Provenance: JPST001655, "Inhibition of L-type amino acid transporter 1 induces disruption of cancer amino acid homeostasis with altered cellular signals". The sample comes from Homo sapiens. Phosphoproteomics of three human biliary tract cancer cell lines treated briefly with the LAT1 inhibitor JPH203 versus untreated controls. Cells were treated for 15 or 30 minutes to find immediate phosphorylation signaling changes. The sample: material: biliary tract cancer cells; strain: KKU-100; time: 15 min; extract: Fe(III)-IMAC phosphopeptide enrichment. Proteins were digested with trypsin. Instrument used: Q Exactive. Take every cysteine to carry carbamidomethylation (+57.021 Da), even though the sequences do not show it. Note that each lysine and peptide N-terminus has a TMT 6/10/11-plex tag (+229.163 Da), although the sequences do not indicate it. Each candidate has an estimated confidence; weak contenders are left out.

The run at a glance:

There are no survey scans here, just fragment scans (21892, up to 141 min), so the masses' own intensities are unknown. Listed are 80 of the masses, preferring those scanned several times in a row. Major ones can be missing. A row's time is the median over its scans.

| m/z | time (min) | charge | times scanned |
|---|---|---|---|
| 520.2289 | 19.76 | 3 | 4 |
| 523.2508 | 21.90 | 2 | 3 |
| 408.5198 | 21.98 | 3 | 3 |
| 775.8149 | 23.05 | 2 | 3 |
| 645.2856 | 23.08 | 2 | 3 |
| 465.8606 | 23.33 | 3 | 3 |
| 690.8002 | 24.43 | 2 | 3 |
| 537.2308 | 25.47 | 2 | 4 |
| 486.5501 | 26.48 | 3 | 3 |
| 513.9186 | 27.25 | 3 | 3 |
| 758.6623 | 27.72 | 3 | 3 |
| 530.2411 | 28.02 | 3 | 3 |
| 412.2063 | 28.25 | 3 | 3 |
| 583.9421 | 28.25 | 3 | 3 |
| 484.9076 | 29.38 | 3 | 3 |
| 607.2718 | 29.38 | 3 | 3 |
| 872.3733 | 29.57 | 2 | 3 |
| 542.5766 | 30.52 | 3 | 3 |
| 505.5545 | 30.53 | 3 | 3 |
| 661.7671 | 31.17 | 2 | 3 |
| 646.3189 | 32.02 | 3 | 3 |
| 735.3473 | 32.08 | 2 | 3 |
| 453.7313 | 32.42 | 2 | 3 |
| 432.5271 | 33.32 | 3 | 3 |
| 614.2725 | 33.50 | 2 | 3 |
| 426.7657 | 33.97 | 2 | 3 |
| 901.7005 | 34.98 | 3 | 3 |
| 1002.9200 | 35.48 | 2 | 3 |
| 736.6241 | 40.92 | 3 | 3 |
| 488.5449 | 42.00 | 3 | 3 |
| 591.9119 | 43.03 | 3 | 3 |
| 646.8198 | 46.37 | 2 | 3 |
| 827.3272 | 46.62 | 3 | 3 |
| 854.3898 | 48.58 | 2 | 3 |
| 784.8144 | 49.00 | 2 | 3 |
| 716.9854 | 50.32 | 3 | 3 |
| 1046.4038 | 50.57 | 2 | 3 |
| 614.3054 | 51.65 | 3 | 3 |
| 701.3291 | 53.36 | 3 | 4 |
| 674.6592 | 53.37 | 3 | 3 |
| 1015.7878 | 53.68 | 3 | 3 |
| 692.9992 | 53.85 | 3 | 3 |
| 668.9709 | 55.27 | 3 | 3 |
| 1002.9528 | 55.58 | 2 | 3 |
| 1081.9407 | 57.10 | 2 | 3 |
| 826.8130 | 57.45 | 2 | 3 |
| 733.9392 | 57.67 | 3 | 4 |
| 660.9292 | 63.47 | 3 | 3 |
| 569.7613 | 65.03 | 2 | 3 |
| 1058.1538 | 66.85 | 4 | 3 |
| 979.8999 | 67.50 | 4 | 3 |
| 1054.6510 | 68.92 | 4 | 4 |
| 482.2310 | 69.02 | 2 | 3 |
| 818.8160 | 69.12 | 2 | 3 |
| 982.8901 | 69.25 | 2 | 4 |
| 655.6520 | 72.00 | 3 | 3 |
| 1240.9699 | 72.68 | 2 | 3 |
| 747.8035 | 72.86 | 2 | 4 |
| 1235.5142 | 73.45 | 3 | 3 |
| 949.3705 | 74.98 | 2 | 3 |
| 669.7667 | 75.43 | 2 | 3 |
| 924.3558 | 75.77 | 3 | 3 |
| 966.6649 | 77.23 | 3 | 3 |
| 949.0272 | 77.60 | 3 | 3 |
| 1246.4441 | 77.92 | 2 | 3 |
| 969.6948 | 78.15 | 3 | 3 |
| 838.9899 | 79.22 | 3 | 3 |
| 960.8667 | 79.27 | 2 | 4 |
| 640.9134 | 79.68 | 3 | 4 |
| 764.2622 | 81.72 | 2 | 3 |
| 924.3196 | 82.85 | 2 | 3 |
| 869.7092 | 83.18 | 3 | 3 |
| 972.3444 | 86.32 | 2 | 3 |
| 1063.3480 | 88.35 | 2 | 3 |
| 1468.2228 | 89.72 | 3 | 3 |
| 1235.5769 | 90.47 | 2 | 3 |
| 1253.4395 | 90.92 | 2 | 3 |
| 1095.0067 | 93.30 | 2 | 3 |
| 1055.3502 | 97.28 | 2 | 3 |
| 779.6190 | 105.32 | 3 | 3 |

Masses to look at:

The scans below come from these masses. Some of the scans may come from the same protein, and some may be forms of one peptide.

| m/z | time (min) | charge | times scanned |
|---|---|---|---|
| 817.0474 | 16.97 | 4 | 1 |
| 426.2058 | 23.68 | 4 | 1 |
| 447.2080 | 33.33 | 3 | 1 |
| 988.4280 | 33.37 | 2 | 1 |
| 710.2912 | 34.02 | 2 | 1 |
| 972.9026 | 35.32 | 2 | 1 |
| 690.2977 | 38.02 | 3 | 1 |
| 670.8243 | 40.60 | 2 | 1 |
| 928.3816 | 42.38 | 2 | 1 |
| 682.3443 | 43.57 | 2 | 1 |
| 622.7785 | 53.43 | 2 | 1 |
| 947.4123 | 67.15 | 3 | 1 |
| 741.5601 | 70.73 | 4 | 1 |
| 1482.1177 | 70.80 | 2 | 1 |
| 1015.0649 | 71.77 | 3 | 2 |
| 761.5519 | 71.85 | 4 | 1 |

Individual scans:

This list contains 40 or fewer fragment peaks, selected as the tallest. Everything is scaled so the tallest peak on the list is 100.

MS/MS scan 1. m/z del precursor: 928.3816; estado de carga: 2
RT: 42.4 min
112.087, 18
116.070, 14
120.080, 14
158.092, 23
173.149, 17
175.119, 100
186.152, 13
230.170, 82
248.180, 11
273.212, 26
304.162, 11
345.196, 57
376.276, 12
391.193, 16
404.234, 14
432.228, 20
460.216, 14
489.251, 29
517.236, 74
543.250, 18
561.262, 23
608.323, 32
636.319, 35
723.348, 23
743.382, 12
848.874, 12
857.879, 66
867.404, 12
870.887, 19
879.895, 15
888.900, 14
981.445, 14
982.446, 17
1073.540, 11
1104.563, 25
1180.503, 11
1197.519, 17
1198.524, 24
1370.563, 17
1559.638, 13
Candidates, best first:
#1 DSGFSSGNTDTS[+79.9663]SER [90%]
#2 DSGFSSGNTDTSS[+79.9663]ER [5%]
Fragment assignments for the leading candidate:
imm R-NH3	112.087
imm F	120.080
y1-NH3	158.092
y1	175.119
cleaved tag	230.170
y2	304.162
b1	345.196
y3	391.193
a2	404.234
b2	432.228
y4-H3PO4	460.216
b3	489.251
y5-H3PO4	561.262
a4	608.323
b4	636.319
b5	723.348
b7	867.404
b8	981.445
b10-NH3	1180.503
b10	1197.519
b10 iso1	1198.524

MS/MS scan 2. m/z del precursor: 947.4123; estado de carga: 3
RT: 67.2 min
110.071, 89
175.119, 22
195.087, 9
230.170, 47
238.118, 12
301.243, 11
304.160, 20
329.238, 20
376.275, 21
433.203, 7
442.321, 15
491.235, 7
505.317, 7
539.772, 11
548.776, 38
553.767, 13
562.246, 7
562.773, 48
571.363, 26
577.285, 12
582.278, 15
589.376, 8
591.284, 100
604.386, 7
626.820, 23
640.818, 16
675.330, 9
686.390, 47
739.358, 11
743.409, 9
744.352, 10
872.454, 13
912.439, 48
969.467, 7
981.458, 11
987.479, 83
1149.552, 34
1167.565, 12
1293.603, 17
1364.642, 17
Candidates, best first:
#1 VLEN[+0.9840]GEDHGVAGS[+79.9663]PAS[+79.9663]PASIEEER [90%]
Fragment assignments:
imm H	110.071
y1	175.119
internal HG	195.087
cleaved tag	230.170
a1	301.243
y2	304.160
b1	329.238
y3	433.203
b2	442.321
b8-H2O 2+	553.767
y4	562.246
b8 2+	562.773
b3	571.363
b9-H2O 2+	582.278
b9 2+	591.284
b10 2+	640.818
y5	675.330
b4	686.390
b13-H3PO4 2+	739.358
b5	743.409
y6-H2O	744.352
b6	872.454
y8-H2O	912.439
b7-H2O	969.467
b7	987.479
y11-H3PO4	1167.565

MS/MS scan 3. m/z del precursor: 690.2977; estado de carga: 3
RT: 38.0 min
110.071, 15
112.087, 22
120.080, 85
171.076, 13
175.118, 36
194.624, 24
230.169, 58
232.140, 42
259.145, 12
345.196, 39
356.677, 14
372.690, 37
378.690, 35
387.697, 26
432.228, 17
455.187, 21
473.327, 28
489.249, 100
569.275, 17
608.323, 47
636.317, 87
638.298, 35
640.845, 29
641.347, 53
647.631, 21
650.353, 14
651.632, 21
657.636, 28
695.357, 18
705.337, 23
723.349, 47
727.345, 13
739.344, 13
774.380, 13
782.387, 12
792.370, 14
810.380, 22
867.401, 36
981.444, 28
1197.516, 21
Candidates, best first:
#1 DSGFSSGNTDTSS[+79.9663]ERGR [50%]
#2 DSGFSSGNTDTS[+79.9663]SERGR [35%]
#3 DSGFSSGNTDT[+79.9663]SSERGR [15%]
Fragment assignments for the leading candidate:
imm R-NH3	112.087
imm F	120.080
y1	175.118
y3 2+	194.624
cleaved tag	230.169
y2	232.140
y4 2+	259.145
b1	345.196
y7-H3PO4 2+	387.697
b2	432.228
b3	489.249
a4	608.323
b4	636.317
precursor-H3PO4 3+	657.636
a5	695.357
b5-H2O	705.337
b5	723.349
y7-H3PO4	774.380
a6	782.387
b6-H2O	792.370
b6	810.380
b7	867.401
b8	981.444
b10	1197.516

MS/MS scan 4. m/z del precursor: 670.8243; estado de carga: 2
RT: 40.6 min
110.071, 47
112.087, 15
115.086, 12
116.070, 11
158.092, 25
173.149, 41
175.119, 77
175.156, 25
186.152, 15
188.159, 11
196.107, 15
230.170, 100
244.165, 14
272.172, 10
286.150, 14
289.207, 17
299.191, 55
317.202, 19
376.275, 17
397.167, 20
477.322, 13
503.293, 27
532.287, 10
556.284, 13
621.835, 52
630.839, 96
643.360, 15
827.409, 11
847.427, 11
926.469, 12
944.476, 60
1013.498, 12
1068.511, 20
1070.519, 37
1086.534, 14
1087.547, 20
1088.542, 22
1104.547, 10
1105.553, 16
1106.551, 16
Candidates, best first:
#1 S[+79.9663]PSQESIGAR [99%]
Fragment assignments:
imm R-NH3	112.087
y1-NH3	158.092
y1	175.119
cleaved tag	230.170
y3-NH3	286.150
b1	397.167
y5	503.293
precursor-H3PO4 2+	621.835
b6-H3PO4	827.409
y8	847.427
y9-H2O	926.469
y9	944.476

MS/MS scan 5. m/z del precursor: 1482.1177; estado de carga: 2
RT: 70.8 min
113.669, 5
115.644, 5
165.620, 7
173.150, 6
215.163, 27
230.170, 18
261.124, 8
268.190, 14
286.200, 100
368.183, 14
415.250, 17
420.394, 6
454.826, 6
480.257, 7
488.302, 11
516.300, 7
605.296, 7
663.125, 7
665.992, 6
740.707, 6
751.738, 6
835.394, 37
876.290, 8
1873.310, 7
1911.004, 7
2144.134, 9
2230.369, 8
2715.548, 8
Candidates, best first:
#1 GQTPLT[+79.9663]EGSEDLDGHS[+79.9663]DPEESFAR [20%]
#2 GQTPLTEGS[+79.9663]EDLDGHS[+79.9663]DPEESFAR [20%]
#3 GQTPLT[+79.9663]EGS[+79.9663]EDLDGHSDPEESFAR [15%]
Fragment assignments for the leading candidate:
cleaved tag	230.170
b2	415.250
y4	480.257
a3	488.302
b3	516.300
y7	835.394

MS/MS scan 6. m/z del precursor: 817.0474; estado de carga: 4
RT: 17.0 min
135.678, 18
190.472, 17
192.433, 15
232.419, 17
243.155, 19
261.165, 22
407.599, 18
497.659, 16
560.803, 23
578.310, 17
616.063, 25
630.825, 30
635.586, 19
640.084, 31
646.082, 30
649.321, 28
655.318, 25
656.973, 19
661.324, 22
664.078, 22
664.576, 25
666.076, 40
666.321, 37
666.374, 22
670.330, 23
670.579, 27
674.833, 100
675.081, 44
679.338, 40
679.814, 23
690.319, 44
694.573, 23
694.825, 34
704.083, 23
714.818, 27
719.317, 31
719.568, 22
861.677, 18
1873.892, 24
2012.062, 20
Candidates, best first: no confident match

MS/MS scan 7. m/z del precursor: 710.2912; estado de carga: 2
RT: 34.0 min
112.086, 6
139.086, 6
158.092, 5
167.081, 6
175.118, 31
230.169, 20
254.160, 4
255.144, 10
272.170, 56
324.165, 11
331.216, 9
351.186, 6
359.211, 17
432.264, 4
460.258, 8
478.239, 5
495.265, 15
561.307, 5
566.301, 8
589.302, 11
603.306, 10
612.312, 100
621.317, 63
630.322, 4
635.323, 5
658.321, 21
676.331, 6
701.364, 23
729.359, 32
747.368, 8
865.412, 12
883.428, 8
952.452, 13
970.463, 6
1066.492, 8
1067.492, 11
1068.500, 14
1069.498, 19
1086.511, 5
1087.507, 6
Candidates, best first:
#1 ETES[+79.9663]APGS[+79.9663]PR [99%]
Fragment assignments:
imm R-NH3	112.086
y1-NH3	158.092
y1	175.118
cleaved tag	230.169
y2-H2O	254.160
y2-NH3	255.144
y2	272.170
a1	331.216
b1	359.211
a2	432.264
b2	460.258
y5-H3PO4	495.265
a3	561.307
y6-H3PO4	566.301
b3	589.302
b4-H3PO4	658.321
b5-H3PO4	729.359
b7-H3PO4	883.428

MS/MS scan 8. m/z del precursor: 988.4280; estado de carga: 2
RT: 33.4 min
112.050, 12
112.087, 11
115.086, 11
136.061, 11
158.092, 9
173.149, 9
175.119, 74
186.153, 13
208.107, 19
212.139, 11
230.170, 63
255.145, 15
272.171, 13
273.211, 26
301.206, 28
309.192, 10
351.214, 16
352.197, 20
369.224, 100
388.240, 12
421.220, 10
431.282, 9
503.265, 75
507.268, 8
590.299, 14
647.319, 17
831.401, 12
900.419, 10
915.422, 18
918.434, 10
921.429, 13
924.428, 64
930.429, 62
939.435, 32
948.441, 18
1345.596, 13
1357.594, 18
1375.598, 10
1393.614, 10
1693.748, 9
Candidates, best first:
#1 ASDSGPSSSSSSSSS[+79.9663]PPR [60%]
#2 ASDSGPSSSS[+79.9663]SSSSSPPR [10%]
#3 ASDSGPSSSSSS[+79.9663]SSSPPR [5%]
#4 ASDSGPSSSSS[+79.9663]SSSSPPR [5%]
Fragment assignments for the leading candidate:
imm R-NH3	112.087
y1-NH3	158.092
y1	175.119
cleaved tag	230.170
y2-NH3	255.145
y2	272.171
a1	273.211
b1	301.206
y3-H2O	351.214
y3-NH3	352.197
y3	369.224
b2	388.240
b3	503.265
b4	590.299
b5	647.319
b7	831.401
b8-H2O	900.419
b8	918.434
precursor-H3PO4 2+	939.435
y15-H3PO4	1375.598

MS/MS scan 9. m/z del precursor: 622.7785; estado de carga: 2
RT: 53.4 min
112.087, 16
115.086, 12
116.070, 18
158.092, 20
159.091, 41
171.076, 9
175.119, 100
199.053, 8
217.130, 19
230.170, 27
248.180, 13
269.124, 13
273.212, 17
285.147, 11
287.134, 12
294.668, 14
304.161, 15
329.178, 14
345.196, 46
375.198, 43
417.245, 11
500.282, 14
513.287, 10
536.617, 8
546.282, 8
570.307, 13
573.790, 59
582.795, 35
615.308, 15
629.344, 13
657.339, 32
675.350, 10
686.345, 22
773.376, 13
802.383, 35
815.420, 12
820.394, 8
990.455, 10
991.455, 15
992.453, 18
Candidates, best first:
#1 DVS[+79.9663]GSWER [85%]
#2 DVSGS[+79.9663]WER [10%]
Fragment assignments for the leading candidate:
imm R-NH3	112.087
y1-NH3	158.092
imm W	159.091
y1	175.119
cleaved tag	230.170
y2-NH3	287.134
y2	304.161
b1	345.196
b3-H3PO4	513.287
b4-H3PO4	570.307
precursor-H3PO4 2+	573.790
b5-H3PO4	657.339
y7-H3PO4	802.383

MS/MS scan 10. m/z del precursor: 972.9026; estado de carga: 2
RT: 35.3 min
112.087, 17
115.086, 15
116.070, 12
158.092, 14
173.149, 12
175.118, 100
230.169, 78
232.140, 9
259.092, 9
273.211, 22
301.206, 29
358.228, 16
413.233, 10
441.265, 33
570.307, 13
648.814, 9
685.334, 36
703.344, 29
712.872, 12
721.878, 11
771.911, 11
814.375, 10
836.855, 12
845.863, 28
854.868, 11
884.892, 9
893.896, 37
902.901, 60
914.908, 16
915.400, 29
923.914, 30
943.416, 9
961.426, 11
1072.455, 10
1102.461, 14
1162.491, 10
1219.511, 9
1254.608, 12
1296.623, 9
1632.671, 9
Candidates, best first:
#1 AGT[+79.9663]EDEEEEEEGRR [99%]
Fragment assignments:
imm R-NH3	112.087
y1-NH3	158.092
y1	175.118
cleaved tag	230.169
internal EE	259.092
a1	273.211
b1	301.206
b2	358.228
b3-H3PO4	441.265
b4-H3PO4	570.307
b5-H3PO4	685.334
b6-H3PO4	814.375
b13-H3PO4 2+	836.855
precursor-H3PO4 2+	923.914
b7-H3PO4	943.416
b8-H3PO4	1072.455
y9	1162.491

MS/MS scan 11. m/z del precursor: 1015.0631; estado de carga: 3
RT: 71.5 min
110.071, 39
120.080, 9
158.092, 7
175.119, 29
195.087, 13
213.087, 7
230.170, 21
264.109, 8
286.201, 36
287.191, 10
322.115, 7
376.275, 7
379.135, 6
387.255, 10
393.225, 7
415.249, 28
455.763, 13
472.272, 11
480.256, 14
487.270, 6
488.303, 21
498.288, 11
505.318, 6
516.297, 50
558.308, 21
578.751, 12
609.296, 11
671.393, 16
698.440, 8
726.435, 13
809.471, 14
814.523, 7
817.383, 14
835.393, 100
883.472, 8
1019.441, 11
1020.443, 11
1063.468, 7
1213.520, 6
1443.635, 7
Candidates, best first:
#1 GQTPLT[+79.9663]EGS[+79.9663]EDLDGHS[+79.9663]DPEESFAR [95%]
Fragment assignments:
imm H	110.071
imm F	120.080
y1-NH3	158.092
y1	175.119
internal GH	195.087
internal DP	213.087
cleaved tag	230.170
b1	287.191
a2	387.255
y3	393.225
b2	415.249
y4	480.256
a3	488.303
b3-H2O	498.288
b3	516.297
y10-H3PO4 2+	578.751
y5	609.296
a5	698.440
b5	726.435
b6-H3PO4	809.471
y7-H2O	817.383
y7	835.393
y9-H3PO4	1019.441
y9-H3PO4 iso1	1020.443
y11-H3PO4	1213.520

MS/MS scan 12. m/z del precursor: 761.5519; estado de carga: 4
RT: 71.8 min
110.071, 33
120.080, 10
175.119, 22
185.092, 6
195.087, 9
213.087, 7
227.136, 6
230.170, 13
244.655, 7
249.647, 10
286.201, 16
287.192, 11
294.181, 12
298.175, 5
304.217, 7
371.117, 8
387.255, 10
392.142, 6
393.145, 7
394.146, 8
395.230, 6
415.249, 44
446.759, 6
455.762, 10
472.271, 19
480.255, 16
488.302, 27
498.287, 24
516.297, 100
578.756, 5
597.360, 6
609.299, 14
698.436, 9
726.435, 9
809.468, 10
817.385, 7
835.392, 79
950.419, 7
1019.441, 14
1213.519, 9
The same neutral mass as scan 11, at another charge and at about the same time. Shared peaks include scan 11's b1, b2, b3, b5, y1, y4, y5 and y7.
Candidates, best first:
#1 GQTPLT[+79.9663]EGS[+79.9663]EDLDGHS[+79.9663]DPEESFAR [85%]
Fragment assignments:
imm H	110.071
imm F	120.080
y1	175.119
internal DP-CO	185.092
internal GH	195.087
internal DP	213.087
cleaved tag	230.170
b1	287.192
a2	387.255
b2	415.249
y4	480.255
a3	488.302
b3-H2O	498.287
b3	516.297
y10-H3PO4 2+	578.756
y5	609.299
a5	698.436
b5	726.435
b6-H3PO4	809.468
y7-H2O	817.385
y7	835.392
y8	950.419
y9-H3PO4	1019.441
y11-H3PO4	1213.519

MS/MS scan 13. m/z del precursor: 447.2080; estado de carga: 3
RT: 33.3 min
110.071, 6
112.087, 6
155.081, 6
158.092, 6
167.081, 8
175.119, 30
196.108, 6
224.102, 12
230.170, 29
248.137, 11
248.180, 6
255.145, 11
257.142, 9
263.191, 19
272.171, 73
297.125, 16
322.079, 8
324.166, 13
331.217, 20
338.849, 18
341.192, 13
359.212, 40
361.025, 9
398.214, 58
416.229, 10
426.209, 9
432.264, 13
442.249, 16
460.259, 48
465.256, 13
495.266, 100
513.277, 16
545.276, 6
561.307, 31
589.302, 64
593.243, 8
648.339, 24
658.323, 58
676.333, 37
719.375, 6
Compared with scan 7, the neutral mass is about 79.97 Da lighter. Shared peaks include that scan's b1, b2, b3, y1 and y2.
Candidates, best first:
#1 ETESAPGS[+79.9663]PR [99%]
Fragment assignments:
imm R-NH3	112.087
internal PG	155.081
y1-NH3	158.092
y1	175.119
cleaved tag	230.170
y5-H3PO4 2+	248.137
y2-NH3	255.145
y2	272.171
y5 2+	297.125
internal PGS[+79.9663]	322.079
a1	331.217
y3-H3PO4	341.192
b1	359.212
y4-H3PO4	398.214
a2	432.264
b2-H2O	442.249
b2	460.259
y5-H3PO4	495.266
a3	561.307
b3	589.302
y5	593.243
a4	648.339
b4-H2O	658.323
b4	676.333

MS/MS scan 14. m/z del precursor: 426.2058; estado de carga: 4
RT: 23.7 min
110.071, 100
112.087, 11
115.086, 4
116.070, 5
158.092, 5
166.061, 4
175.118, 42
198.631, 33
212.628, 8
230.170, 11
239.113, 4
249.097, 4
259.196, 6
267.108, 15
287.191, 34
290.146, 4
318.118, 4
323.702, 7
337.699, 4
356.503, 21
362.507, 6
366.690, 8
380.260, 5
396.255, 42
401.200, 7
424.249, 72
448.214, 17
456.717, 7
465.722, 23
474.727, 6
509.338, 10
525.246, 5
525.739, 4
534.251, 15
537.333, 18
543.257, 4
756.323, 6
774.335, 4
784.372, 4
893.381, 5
Candidates, best first:
#1 GHIHES[+79.9663]QRGTDR [98%]
Fragment assignments:
imm H	110.071
imm R-NH3	112.087
y1-NH3	158.092
y1	175.118
b2 2+	212.628
cleaved tag	230.170
internal HE-CO	239.113
internal HE-H2O	249.097
a1	259.196
internal HE	267.108
b1	287.191
y2	290.146
b4 2+	337.699
y6 2+	366.690
a2	396.255
y7-H3PO4 2+	401.200
b2	424.249
y4	448.214
y8-H3PO4 2+	465.722
a3	509.338
y9-H3PO4 2+	534.251
b3	537.333

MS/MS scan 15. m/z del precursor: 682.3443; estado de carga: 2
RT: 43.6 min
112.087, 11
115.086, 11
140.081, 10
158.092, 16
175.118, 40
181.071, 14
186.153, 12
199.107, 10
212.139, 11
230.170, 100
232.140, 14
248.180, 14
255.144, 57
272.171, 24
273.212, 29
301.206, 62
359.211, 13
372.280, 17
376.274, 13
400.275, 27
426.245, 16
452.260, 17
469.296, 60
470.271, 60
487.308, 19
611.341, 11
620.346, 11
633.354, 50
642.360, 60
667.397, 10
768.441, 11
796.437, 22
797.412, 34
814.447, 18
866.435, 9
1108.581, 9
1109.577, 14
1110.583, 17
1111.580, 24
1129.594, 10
Candidates, best first:
#1 AVS[+79.9663]PTEPTPR [95%]
Fragment assignments:
imm R-NH3	112.087
y1-NH3	158.092
y1	175.118
internal PT	199.107
cleaved tag	230.170
y2-NH3	255.144
y2	272.171
a1	273.212
b1	301.206
a2	372.280
b2	400.275
y4-H2O	452.260
b3-H3PO4	469.296
y4	470.271
precursor-H3PO4 2+	633.354
b5-H3PO4	667.397
b6-H3PO4	796.437
y7	797.412
y8-H3PO4	866.435

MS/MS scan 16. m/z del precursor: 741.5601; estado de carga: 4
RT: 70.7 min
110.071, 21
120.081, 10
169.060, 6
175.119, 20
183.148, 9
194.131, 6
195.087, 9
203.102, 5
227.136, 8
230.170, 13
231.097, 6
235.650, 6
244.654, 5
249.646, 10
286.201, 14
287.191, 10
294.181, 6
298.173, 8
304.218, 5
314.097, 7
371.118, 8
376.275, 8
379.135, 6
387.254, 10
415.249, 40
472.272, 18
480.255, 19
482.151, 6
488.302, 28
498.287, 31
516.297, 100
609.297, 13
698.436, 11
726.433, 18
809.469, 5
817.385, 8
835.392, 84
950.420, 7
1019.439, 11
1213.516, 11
Compared with scan 11, the neutral mass is about 79.96 Da lighter. Recurring here: scan 11's b1, b2, b3, b5, y1, y4, y5 and y7.
Candidates, best first:
#1 GQTPLTEGS[+79.9663]EDLDGHS[+79.9663]DPEESFAR [55%]
#2 GQTPLT[+79.9663]EGSEDLDGHS[+79.9663]DPEESFAR [35%]
Fragment assignments for the leading candidate:
imm H	110.071
imm F	120.081
y1	175.119
internal GH	195.087
internal TE-CO	203.102
cleaved tag	230.170
internal TE	231.097
b1	287.191
a2	387.254
b2	415.249
y4	480.255
a3	488.302
b3-H2O	498.287
b3	516.297
y5	609.297
a5	698.436
b5	726.433
b6-H2O	809.469
y7-H2O	817.385
y7	835.392
y8	950.420
y9-H3PO4	1019.439
y11-H3PO4	1213.516

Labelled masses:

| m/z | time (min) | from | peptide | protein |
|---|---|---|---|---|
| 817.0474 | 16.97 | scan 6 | unlabelled | - |
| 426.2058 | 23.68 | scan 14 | GHIHES[+79.9663]QRGTDR | CASKIN2 |
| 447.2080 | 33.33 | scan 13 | ETESAPGS[+79.9663]PR | LARP1 |
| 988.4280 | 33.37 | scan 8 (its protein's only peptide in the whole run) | ASDSGPSSSSSSSSS[+79.9663]PPR (uncertain) | DBN1, if the peptide is right (rests on one peptide) |
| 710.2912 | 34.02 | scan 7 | ETES[+79.9663]APGS[+79.9663]PR | LARP1 |
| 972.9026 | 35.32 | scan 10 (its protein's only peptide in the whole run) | AGT[+79.9663]EDEEEEEEGRR | PSMG1 (rests on one peptide) |
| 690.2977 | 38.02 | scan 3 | DSGFSSGNTDTSS[+79.9663]ERGR (site uncertain) | MAP3K20 |
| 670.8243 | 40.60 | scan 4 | S[+79.9663]PSQESIGAR | CASKIN2 |
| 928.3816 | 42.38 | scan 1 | DSGFSSGNTDTS[+79.9663]SER (site uncertain) | MAP3K20 |
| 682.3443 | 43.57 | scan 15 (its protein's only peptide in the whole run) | AVS[+79.9663]PTEPTPR | WDR59 (rests on one peptide) |
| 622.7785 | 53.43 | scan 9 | DVS[+79.9663]GSWER (site uncertain) | RETREG3 |
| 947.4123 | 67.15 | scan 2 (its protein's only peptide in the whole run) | VLEN[+0.9840]GEDHGVAGS[+79.9663]PAS[+79.9663]PASIEEER | BRPF3 (rests on one peptide) |
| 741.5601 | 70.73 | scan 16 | GQTPLTEGS[+79.9663]EDLDGHS[+79.9663]DPEESFAR (site uncertain) | RETREG3 |
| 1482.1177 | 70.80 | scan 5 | GQTPLT[+79.9663]EGSEDLDGHS[+79.9663]DPEESFAR (only a guess) | RETREG3, if the peptide is right |
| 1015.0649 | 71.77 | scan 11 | GQTPLT[+79.9663]EGS[+79.9663]EDLDGHS[+79.9663]DPEESFAR | RETREG3 |
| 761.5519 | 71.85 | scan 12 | GQTPLT[+79.9663]EGS[+79.9663]EDLDGHS[+79.9663]DPEESFAR | RETREG3 |

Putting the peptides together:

- Scans 1 and 3: 2 peptides of Mitogen-activated protein kinase kinase kinase 20 (MAP3K20, Q9NYL2). These scans cover residues 656-672 of its 800 residues.
- Scans 4 and 14: 2 peptides of Caskin-2 (CASKIN2, Q8WXE0). These scans cover residues 322-333 and 695-704 of its 1202 residues.
- Scans 9, 11, 12 and 16: 2 peptides of Reticulophagy regulator 3 (RETREG3, Q86VR2). These scans cover residues 24-31 and 305-328 of its 466 residues. Scan 5 may belong here too.